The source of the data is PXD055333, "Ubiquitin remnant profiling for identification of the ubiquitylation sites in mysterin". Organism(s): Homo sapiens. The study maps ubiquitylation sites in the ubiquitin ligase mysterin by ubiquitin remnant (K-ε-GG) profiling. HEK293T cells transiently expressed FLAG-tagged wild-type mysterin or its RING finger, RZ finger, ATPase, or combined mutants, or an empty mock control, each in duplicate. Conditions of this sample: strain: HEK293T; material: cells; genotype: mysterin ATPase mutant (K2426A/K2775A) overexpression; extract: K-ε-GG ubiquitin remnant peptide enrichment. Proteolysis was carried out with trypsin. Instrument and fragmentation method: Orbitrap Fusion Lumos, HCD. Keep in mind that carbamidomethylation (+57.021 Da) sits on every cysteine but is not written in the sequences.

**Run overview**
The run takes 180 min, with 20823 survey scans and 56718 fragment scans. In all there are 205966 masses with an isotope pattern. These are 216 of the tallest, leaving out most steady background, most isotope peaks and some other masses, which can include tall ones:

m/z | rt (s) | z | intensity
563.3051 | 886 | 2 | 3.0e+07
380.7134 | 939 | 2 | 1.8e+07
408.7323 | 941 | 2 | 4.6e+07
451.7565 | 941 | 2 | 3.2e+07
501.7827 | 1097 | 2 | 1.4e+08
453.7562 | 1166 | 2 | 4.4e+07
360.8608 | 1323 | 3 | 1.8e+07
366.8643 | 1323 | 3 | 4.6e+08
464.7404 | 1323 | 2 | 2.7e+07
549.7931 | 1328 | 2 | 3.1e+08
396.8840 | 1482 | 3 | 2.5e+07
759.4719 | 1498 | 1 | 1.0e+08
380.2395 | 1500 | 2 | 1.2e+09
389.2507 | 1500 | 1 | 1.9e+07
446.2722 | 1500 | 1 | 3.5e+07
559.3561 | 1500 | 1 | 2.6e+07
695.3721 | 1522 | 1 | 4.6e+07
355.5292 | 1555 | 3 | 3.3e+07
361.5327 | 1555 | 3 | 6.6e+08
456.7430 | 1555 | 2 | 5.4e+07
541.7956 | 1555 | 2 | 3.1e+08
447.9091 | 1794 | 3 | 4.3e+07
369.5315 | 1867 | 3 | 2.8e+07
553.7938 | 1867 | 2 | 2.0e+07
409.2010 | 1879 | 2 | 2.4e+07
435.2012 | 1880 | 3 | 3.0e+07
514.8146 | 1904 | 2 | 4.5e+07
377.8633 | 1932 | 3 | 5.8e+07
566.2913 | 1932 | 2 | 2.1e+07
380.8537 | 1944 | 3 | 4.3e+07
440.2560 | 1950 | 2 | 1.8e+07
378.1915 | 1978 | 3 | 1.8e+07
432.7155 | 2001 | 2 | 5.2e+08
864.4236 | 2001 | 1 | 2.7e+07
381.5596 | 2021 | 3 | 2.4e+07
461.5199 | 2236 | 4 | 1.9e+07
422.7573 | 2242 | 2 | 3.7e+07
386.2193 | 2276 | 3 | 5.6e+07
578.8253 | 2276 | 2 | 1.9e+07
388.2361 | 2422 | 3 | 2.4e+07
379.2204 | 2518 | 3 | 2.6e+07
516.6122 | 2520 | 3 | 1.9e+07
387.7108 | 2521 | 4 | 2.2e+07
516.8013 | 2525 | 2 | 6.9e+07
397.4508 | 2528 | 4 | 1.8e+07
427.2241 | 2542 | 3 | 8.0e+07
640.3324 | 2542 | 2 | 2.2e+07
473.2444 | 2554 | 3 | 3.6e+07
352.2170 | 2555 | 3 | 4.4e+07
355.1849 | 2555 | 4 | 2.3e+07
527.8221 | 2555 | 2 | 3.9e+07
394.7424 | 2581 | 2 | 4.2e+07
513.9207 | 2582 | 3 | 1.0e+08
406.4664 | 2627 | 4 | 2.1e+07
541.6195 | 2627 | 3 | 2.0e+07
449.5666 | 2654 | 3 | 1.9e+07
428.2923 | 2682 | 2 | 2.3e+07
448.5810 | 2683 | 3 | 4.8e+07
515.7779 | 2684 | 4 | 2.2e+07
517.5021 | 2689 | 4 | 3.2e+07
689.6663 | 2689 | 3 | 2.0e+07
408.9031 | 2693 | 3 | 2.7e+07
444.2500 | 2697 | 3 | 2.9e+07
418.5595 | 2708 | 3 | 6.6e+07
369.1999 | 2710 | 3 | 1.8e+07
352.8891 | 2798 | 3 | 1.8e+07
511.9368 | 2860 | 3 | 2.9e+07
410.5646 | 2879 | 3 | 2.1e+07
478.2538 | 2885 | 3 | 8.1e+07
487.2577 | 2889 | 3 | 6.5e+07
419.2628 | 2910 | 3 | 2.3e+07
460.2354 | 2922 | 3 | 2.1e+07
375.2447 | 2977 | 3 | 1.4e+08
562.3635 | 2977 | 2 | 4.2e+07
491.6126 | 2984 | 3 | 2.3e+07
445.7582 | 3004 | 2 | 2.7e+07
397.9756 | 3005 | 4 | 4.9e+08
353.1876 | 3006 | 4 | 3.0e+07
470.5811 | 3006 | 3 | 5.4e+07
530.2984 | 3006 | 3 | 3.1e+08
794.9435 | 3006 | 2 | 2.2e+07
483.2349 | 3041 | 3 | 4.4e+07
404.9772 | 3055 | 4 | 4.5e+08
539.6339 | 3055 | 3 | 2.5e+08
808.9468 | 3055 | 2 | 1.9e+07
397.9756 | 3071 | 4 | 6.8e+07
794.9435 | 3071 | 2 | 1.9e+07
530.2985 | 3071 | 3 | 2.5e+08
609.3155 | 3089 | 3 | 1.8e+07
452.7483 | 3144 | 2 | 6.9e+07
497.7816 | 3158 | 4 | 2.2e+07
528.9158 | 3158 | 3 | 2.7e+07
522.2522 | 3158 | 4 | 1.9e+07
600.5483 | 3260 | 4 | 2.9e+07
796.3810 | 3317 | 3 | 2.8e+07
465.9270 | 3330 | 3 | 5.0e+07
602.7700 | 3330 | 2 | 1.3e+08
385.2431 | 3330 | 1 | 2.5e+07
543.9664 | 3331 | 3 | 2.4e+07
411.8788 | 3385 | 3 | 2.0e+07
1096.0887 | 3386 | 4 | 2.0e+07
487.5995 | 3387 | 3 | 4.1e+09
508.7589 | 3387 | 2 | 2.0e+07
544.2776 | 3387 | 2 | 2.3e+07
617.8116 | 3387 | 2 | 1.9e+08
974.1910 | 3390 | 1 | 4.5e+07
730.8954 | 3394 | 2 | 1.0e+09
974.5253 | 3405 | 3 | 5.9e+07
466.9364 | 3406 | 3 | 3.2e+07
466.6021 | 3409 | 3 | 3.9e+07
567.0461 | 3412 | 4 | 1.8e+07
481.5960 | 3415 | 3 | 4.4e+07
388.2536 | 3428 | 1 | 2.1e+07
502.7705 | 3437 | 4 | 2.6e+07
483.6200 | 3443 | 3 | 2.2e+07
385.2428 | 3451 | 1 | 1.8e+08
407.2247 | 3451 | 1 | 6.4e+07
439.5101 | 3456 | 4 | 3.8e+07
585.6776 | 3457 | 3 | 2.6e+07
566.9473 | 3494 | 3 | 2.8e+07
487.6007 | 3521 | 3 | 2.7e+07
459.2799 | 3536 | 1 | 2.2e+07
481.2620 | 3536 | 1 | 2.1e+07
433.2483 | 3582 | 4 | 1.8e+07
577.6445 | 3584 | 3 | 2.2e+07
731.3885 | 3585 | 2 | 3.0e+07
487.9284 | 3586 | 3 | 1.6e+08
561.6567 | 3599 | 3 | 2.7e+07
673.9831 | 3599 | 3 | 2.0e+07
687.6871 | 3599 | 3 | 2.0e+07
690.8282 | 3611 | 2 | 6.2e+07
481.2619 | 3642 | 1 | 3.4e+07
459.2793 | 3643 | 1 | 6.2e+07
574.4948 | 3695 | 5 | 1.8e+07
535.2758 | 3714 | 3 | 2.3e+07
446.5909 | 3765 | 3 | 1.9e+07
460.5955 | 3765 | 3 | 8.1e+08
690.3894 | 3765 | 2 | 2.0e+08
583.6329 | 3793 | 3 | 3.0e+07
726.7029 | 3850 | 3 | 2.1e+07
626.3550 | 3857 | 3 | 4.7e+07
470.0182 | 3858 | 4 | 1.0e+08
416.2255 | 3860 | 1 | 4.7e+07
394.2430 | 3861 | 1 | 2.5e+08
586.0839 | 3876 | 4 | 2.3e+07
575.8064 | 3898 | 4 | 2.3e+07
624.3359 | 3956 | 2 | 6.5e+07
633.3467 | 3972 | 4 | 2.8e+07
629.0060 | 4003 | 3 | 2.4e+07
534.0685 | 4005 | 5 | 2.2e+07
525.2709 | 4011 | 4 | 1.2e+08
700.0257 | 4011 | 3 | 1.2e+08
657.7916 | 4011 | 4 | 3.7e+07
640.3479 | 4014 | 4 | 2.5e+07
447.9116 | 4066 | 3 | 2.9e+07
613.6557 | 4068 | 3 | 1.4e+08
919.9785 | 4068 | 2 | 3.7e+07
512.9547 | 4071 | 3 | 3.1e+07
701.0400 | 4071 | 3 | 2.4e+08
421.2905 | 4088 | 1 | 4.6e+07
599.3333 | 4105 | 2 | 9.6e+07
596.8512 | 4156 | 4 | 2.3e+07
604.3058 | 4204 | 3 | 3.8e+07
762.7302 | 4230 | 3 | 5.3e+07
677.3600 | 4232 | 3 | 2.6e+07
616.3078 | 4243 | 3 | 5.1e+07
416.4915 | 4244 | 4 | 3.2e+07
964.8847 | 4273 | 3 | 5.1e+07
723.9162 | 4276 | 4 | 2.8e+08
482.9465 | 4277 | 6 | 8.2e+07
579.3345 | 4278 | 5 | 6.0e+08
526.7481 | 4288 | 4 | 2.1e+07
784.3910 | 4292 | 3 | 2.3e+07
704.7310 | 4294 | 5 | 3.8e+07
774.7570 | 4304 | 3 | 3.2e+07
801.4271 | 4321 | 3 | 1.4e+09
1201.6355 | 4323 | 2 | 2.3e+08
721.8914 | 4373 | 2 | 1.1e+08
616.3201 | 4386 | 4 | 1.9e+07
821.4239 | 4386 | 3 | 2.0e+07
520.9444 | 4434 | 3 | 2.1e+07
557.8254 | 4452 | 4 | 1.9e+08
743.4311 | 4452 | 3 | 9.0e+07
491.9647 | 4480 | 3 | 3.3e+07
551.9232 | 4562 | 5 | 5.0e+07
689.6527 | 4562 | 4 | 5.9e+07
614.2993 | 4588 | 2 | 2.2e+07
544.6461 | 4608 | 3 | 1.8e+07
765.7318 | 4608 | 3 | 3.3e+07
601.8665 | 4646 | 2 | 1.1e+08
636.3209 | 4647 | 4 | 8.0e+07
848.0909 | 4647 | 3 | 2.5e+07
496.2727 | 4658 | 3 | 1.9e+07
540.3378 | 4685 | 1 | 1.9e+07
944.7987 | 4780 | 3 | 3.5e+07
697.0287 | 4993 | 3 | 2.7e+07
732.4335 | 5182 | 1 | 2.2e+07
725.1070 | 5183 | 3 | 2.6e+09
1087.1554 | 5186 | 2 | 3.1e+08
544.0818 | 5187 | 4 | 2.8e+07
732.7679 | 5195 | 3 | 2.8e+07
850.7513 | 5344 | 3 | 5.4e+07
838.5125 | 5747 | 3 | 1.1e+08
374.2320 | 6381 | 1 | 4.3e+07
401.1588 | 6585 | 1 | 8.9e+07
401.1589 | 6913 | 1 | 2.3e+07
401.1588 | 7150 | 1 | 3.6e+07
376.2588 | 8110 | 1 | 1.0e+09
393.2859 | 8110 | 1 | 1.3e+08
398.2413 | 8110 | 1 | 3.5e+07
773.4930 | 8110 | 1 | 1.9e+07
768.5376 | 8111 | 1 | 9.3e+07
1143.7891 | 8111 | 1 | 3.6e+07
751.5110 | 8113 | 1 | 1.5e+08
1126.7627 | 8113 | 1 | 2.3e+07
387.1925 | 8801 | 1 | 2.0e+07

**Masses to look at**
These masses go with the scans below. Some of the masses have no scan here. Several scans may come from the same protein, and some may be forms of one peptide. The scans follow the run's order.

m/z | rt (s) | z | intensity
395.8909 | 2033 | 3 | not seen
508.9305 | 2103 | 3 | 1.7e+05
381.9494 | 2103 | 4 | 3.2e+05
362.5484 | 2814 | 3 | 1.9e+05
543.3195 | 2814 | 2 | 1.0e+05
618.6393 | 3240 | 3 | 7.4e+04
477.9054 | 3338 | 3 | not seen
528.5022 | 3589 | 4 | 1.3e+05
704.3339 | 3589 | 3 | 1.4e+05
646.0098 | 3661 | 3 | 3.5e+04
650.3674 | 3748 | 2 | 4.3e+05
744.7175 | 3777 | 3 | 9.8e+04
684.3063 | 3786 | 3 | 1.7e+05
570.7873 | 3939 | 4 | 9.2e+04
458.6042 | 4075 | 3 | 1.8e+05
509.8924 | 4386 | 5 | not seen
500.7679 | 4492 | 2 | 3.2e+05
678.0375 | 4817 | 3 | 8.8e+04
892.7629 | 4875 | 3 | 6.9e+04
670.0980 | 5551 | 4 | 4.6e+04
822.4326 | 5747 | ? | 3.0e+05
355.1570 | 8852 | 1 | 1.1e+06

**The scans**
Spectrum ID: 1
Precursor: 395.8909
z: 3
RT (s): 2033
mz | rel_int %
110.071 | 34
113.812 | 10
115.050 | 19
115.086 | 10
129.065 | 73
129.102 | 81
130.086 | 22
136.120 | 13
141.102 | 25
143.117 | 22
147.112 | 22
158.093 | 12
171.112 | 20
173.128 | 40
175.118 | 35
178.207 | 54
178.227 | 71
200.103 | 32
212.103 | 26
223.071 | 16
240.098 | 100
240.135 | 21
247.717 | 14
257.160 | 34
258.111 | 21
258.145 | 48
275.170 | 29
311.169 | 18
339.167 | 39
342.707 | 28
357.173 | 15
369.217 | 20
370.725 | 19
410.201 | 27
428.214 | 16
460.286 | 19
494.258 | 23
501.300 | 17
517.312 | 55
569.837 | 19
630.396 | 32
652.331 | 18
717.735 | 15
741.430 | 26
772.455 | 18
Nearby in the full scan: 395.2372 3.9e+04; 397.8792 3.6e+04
Peak labels: 147.11: y1 +K | 275.17: y2 +Q | 517.31: y3 +K[GG] | 630.40: y4 +L | 258.11: b2 +EQ | 357.17: b3 +V | 428.21: b4 +A | 129.10: y1-H2O | 130.09: y1-NH3 | 257.16: y2-H2O | 258.15: y2-NH3 | 741.43: y5-NH3 | 240.10: b2-H2O | 339.17: b3-H2O | 410.20: b4-H2O | 652.33: b6-NH3
Top hit: EQVAQLK[GG]QK
Chance of being right: 99%

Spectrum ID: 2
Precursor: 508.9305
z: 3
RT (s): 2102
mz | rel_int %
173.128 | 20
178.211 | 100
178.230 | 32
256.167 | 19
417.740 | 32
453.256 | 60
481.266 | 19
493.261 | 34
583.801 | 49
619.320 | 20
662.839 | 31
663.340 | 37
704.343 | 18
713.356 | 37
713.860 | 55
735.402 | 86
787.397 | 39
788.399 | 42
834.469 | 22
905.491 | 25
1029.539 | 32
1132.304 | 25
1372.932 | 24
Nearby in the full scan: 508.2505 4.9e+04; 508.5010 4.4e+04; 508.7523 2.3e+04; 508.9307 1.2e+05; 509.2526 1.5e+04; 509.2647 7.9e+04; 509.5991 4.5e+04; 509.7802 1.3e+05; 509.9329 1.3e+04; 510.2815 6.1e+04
Peak labels: 787.40: y7 | 1029.54: y8 +K[GG] | 583.80: y9²⁺ +H | 619.32: y10²⁺ +A | 662.84: y11²⁺ +S | 713.36: y12²⁺ +T | 173.13: a2 | 663.34: y11²⁺ M+1 | 713.86: y12²⁺ M+1
Top hit: VTSAHK[GG]GPDETLR
Chance of being right: 99%

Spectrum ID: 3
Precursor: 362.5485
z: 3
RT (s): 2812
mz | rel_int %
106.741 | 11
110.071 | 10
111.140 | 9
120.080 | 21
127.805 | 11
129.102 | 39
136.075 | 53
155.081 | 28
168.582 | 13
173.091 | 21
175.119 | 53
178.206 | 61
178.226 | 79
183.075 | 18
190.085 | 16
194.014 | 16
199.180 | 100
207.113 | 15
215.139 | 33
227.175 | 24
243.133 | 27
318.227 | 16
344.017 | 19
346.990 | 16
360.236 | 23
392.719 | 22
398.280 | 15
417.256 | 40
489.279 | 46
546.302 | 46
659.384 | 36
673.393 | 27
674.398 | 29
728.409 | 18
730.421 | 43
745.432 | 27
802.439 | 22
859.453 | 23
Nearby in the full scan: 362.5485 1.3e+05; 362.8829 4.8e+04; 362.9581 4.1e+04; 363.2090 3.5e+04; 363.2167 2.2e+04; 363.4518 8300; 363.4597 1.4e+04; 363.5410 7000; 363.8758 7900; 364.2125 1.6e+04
Peak labels: 175.12: y1 +R | 417.26: y2 +K[GG] | 546.30: y3 +E | 659.38: y4 +L | 730.42: y5 +A | 227.18: b2 +LI | 199.18: a2
Top hit: LIEALEK[GG]R
Chance of being right: 99%

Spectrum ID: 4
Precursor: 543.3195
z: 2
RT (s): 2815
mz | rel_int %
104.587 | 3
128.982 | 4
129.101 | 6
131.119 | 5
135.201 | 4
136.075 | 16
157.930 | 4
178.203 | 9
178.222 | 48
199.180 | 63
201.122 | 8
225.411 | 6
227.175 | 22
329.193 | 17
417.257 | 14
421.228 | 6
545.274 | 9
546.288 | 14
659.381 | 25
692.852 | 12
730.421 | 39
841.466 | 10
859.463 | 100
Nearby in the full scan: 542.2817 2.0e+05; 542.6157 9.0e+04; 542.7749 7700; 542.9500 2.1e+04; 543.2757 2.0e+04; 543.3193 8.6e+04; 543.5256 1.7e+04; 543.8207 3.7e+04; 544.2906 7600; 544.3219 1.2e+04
The same neutral mass as scan 3, at another charge and at about the same time. Recurring here: that scan's b2, y2, y4 and y5.
Peak labels: 417.26: y2 +K[GG]R | 659.38: y4 +LE | 730.42: y5 +A | 859.46: y6 +E | 227.18: b2 +LI | 421.23: y6-H2O²⁺ | 199.18: a2
Top hit: LIEALEK[GG]R
Chance of being right: 99%

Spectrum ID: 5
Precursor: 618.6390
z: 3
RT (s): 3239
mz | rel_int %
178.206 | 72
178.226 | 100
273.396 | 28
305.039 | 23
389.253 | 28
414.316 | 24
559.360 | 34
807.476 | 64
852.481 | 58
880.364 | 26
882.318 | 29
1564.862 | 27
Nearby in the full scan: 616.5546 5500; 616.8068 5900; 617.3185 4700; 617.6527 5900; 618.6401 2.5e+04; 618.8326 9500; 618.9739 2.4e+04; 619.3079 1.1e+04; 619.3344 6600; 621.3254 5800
Peak labels: 389.25: y2 +K[GG]K | 559.36: y4 +GI | 807.48: y6 +FT
Top hit: AGPESDAQYQFTGIK[GG]K
Chance of being right: 55%
Also possible: AGPESDAQYQFTGIKK[GG] [5%]
Positional isomers that this scan does not fully resolve.

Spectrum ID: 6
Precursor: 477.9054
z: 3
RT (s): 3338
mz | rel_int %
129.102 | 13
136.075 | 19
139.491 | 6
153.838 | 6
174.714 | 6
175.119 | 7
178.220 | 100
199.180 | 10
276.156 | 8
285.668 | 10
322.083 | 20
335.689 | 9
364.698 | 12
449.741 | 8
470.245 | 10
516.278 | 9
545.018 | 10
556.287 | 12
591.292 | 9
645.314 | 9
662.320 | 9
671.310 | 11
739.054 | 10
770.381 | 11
Peak labels: 175.12: y1 +R | 556.29: y4 +AYF | 671.31: y5 +D | 770.38: y6 +V | 591.29: b4 | 662.32: b5 +A | 136.08: imm. Y
Top hit: K[GG]ANYAVDAYFR
Chance of being right: 99%

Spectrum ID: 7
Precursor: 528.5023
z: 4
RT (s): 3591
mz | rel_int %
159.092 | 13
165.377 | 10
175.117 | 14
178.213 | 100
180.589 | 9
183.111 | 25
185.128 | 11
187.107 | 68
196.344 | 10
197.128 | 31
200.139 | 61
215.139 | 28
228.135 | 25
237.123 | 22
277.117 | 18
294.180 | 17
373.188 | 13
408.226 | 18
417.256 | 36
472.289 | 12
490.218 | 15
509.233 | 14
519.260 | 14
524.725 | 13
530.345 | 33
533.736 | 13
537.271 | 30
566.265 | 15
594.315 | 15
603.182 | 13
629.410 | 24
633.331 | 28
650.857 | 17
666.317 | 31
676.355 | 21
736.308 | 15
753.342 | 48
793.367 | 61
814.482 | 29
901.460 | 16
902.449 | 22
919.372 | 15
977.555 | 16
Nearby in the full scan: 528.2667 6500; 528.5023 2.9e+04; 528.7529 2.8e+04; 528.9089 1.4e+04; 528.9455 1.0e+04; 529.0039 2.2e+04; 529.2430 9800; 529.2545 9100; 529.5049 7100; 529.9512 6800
Peak labels: 294.18: y2 +FK | 408.23: y3 +N | 537.27: y4 +E | 666.32: y5 +E | 753.34: y6 +S | 228.14: b2 +NL | 793.37: b5 +CK[GG]Y | 509.23: b7²⁺ +SH | 519.26: y4-H2O | 736.31: y6-NH3 | 200.14: a2
Top hit: NLCK[GG]YSHEVLSEENFK
Chance of being right: 99%

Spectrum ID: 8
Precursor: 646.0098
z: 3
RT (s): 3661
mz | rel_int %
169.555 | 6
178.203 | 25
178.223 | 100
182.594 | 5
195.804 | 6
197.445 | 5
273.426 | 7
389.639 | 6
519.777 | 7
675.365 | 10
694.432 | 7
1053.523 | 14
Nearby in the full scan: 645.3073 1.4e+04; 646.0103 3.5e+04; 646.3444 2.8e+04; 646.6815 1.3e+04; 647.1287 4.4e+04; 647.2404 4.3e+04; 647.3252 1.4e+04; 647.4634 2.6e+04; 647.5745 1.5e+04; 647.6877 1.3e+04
Peak labels: 675.37: y7 | 1053.52: y11
Top hit: AGLLSQAK[GG]GSAYLEAGGTK
Chance of being right: 60%

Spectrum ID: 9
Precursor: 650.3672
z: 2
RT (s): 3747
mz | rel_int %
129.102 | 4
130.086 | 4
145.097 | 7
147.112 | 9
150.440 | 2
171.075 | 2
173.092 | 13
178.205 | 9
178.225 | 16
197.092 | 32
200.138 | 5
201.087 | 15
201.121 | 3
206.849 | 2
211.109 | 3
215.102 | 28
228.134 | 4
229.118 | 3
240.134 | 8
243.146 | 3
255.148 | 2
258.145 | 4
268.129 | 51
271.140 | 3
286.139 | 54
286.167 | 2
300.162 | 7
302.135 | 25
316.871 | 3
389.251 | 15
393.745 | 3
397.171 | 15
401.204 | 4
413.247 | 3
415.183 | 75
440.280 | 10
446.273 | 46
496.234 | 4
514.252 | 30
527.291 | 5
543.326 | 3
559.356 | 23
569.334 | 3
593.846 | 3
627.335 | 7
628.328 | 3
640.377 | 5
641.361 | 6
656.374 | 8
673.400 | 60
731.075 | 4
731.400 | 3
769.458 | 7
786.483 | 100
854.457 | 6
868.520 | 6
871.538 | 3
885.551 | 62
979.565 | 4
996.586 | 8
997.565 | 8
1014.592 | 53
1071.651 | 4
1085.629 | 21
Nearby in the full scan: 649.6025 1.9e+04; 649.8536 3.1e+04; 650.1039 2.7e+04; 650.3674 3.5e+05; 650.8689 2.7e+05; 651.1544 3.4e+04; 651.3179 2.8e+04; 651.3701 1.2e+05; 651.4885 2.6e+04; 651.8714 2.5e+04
Peak labels: 147.11: y1 +K | 389.25: y2 +K[GG] | 446.27: y3 +G | 559.36: y4 +I | 673.40: y5 +N | 786.48: y6 +L | 393.75: y6²⁺ | 885.55: y7 +V | 1014.59: y8 +E | 1085.63: y9 +A | 593.85: y10²⁺ +T | 215.10: b2 +[Acetyl]-AT | 286.14: b3 +A | 415.18: b4 +E | 514.25: b5 +V | 627.34: b6 +L | 854.46: b8 +NI | 129.10: y1-H2O | 130.09: y1-NH3 | 656.37: y5-NH3 | 769.46: y6-NH3 | 868.52: y7-NH3 | 996.59: y8-H2O | 997.57: y8-NH3 | 197.09: b2-H2O | 268.13: b3-H2O | 397.17: b4-H2O | 258.15: a3 | 641.36: prec-H2O²⁺ | 145.10: TA-CO internal | 173.09: TA internal | 200.14: LN-CO internal | 201.09: AE internal | 201.12: EV-CO internal | 211.11: EV-H2O internal | 228.13: LN internal | 229.12: EV internal | 302.14: TAE internal | 401.20: TAEV internal | 413.25: IGK[GG] internal | 527.29: NIGK[GG] internal
Top hit: [Acetyl]-ATAEVLNIGK[GG]K
Chance of being right: 99%

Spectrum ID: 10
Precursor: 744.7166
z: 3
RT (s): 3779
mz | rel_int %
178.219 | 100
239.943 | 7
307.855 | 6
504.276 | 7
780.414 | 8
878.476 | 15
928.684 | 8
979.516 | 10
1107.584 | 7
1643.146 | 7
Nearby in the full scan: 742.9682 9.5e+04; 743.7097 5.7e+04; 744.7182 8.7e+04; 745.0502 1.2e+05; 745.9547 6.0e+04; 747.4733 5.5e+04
Peak labels: 504.28: y4 | 878.48: y8 | 979.52: y9 +T | 1107.58: y10 +Q
Top hit: GGENVK[GG]AINQQTGAFVEISR
Chance of being right: 60%

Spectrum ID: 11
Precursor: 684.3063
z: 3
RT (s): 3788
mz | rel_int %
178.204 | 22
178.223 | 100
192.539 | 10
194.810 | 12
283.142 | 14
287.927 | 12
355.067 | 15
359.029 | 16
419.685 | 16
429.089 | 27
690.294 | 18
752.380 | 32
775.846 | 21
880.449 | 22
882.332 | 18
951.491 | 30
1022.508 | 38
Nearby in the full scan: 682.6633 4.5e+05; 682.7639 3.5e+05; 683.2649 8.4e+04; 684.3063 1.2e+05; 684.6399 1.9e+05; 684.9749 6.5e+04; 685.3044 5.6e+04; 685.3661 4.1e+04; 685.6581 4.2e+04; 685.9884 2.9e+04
Peak labels: 752.38: y5 | 880.45: y6 +Q | 951.49: y7 +A | 1022.51: y8 +A | 882.33: b7
Top hit: QDVESCYFAAQTMK[GG]MK
Chance of being right: 80%
Also possible: QDVESCYFAAQTMKMK[GG] [10%]
Positional isomers that this scan does not fully resolve.

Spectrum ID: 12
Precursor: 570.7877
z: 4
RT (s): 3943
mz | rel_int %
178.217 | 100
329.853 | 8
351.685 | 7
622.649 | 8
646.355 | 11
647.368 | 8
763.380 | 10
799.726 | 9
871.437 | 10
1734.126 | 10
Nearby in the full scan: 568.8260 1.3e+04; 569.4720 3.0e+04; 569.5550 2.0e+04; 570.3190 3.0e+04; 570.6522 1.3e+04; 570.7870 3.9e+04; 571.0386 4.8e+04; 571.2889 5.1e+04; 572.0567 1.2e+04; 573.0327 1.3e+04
Peak labels: 646.36: y5 | 871.44: b7
Top hit: AYCHILLGNYCVAVADAK[GG]K
Chance of being right: 55%
Also possible: AYCHILLGNYCVAVADAKK[GG] [5%]
Positional isomers that this scan does not fully resolve.

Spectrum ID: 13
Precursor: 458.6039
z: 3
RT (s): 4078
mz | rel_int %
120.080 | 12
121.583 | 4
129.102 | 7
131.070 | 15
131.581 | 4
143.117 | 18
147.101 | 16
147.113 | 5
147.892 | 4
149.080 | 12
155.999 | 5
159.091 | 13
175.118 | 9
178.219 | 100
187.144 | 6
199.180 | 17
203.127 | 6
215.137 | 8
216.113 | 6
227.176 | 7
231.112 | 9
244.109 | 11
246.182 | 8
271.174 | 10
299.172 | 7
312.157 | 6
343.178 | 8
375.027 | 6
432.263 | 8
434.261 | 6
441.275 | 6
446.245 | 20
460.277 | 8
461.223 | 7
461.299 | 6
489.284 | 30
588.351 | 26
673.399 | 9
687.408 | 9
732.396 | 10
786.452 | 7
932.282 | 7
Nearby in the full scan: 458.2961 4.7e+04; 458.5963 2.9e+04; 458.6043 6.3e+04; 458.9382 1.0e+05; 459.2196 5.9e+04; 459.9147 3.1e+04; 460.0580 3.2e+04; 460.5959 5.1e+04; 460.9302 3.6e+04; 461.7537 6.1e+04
Peak labels: 147.11: y1 +K | 246.18: y2 +V | 432.26: y3 +W | 489.28: y4 +G | 588.35: y5 +V | 227.18: b2 +IL | 786.45: b6 | 129.10: y1-H2O | 434.26: b7-H2O²⁺ | 199.18: a2 | 687.41: prec²⁺ | 343.18: VGW internal | 159.09: imm. W
Top hit: ILK[GG]SMVVGWVK
Chance of being right: 99%

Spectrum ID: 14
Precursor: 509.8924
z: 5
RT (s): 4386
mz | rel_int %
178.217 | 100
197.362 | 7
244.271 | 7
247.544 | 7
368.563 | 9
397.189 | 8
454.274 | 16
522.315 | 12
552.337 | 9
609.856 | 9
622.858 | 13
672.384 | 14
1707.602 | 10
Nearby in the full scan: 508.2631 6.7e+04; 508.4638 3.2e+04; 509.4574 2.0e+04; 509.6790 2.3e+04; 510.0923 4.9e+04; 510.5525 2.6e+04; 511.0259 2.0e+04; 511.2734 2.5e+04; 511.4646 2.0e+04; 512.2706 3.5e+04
Peak labels: 522.32: y4 | 454.27: y8²⁺ | 552.34: y10²⁺ +PV | 368.56: y10³⁺ | 609.86: y11²⁺ +D
Top hit: ILK[GG]QSMTLNLADPVGSLKPHLR
Chance of being right: 60%

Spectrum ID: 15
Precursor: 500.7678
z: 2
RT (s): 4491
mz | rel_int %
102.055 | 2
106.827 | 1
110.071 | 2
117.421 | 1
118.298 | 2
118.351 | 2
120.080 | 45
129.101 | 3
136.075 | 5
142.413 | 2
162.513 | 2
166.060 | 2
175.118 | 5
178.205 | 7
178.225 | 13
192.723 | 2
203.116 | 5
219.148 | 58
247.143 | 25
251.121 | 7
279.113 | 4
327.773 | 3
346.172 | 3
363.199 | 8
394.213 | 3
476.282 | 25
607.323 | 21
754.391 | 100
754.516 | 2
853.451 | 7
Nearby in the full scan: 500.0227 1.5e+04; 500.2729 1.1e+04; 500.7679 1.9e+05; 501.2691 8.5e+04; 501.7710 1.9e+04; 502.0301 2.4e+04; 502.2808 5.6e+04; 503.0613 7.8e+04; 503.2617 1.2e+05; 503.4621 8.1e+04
Peak labels: 175.12: y1 +R | 363.20: y3 +ST | 476.28: y4 +L | 607.32: y5 +M | 754.39: y6 +F | 853.45: y7 +V | 247.14: b2 +FV | 394.21: b3 +F | 346.17: y3-NH3 | 219.15: a2 | 251.12: FM-CO internal | 279.11: FM internal | 120.08: imm. F
Top hit: FVFMLSTR
Chance of being right: 99%

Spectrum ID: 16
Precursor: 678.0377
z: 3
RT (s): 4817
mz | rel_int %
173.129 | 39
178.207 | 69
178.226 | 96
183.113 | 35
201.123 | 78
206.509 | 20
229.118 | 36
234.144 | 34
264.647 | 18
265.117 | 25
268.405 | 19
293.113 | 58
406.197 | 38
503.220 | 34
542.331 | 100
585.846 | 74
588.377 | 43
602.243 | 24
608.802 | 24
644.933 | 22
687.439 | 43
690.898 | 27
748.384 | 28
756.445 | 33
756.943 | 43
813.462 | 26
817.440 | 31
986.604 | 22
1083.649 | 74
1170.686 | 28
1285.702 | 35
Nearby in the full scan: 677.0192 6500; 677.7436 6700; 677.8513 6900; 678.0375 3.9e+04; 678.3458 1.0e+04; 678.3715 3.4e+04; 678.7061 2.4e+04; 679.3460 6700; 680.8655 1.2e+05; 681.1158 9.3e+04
Peak labels: 234.14: y2 +SK | 588.38: y5 +LLQ | 687.44: y6 +V | 986.60: y8 +GK[GG] | 1083.65: y9 +P | 542.33: y9²⁺ | 1170.69: y10 +S | 585.85: y10²⁺ | 1285.70: y11 +D | 756.45: y13²⁺ +LL | 229.12: b2 +EV | 690.90: y12-H2O²⁺ | 503.22: b4-H2O | 201.12: a2 | 265.12: YE-CO internal | 293.11: YE internal | 406.20: YEL internal | 756.94: y13²⁺ M+1
Top hit: EVYELLDSPGK[GG]VLLQSK
Chance of being right: 99%

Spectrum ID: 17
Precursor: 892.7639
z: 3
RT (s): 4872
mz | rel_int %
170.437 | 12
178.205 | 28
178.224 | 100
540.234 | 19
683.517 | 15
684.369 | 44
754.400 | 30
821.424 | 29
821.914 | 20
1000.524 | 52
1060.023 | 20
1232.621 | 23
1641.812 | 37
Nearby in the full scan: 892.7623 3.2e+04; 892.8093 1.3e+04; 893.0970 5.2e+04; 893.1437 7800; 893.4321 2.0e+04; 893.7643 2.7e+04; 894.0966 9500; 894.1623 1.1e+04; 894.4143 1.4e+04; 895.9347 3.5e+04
Peak labels: 754.40: y6 | 1000.52: y8 +FV | 1641.81: y13 | 821.42: y13²⁺ | 1060.02: y17²⁺ | 540.23: b5-H2O
Top hit: QDSINAYNEPNSTK[GG]FVFMLSTR
Chance of being right: 60%

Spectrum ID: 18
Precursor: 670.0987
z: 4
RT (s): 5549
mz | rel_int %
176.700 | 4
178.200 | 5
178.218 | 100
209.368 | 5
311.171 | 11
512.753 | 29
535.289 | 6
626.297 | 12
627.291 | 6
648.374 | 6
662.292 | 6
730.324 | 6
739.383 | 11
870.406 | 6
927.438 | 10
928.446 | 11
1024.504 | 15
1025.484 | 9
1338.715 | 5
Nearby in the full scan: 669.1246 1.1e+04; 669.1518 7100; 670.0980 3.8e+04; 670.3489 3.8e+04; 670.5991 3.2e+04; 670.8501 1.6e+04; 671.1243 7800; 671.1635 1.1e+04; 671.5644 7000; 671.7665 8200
Peak labels: 626.30: y6 | 739.38: y7 +I | 870.41: y8 +M | 927.44: y9 +G | 1024.50: y10 +P | 512.75: y10²⁺ | 928.45: y9 M+1
Top hit: EGGLLTLAGAK[GG]AALDGTPGMIGYGMAK
Chance of being right: 60%

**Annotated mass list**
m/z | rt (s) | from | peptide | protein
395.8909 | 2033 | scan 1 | EQVAQLK[GG]QK | JUN (or a close relative)
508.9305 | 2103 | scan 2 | VTSAHK[GG]GPDETLR | PAICS
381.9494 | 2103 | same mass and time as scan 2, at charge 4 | VTSAHK[GG]GPDETLR | PAICS
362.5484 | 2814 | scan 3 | LIEALEK[GG]R | KIF23
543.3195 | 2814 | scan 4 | LIEALEK[GG]R | KIF23
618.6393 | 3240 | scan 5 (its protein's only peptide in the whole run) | AGPESDAQYQFTGIK[GG]K (uncertain) | ATP5MK, if the peptide is right (rests on one peptide)
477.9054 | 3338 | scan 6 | K[GG]ANYAVDAYFR | SMARCA5 (or a close relative)
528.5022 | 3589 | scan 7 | NLCK[GG]YSHEVLSEENFK | ZC3HAV1
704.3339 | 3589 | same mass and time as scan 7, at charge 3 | NLCK[GG]YSHEVLSEENFK | ZC3HAV1
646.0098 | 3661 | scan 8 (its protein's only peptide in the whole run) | AGLLSQAK[GG]GSAYLEAGGTK (uncertain) | EXOSC6, if the peptide is right (rests on one peptide)
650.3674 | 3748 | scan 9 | [Acetyl]-ATAEVLNIGK[GG]K | PAICS
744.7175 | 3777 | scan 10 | GGENVK[GG]AINQQTGAFVEISR (uncertain) | KHSRP, if the peptide is right
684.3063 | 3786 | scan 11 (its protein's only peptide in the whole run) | QDVESCYFAAQTMK[GG]MK (site uncertain) | TNPO3 (rests on one peptide)
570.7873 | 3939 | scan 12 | AYCHILLGNYCVAVADAK[GG]K (uncertain) | SUGT1, if the peptide is right
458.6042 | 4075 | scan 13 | ILK[GG]SMVVGWVK | POLE
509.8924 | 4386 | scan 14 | ILK[GG]QSMTLNLADPVGSLKPHLR (uncertain) | JUN, if the peptide is right
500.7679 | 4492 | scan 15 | FVFMLSTR | SMARCA5
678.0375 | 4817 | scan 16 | EVYELLDSPGK[GG]VLLQSK | PAICS
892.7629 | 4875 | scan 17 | QDSINAYNEPNSTK[GG]FVFMLSTR (uncertain) | SMARCA5, if the peptide is right
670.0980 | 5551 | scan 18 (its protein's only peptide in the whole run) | EGGLLTLAGAK[GG]AALDGTPGMIGYGMAK (uncertain) | QDPR, if the peptide is right (rests on one peptide)
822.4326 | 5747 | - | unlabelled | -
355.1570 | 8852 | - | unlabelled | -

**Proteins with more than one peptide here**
- Scans 2, 9 and 16: 3 peptides of Bifunctional phosphoribosylaminoimidazole carboxylase/phosphoribosylaminoimidazole succinocarboxamide synthetase (PAICS, P22234). These scans cover residues 2-12, 20-36 and 299-311 of its 425 residues.
- Scans 6 and 15: 2 peptides of SWI/SNF-related matrix-associated actin-dependent regulator of chromatin subfamily A member 5 (SMARCA5, O60264). These scans cover residues 553-560 and 739-749 of its 1052 residues. 1 of the peptides could also come from a close relative. Scan 17 may belong here too.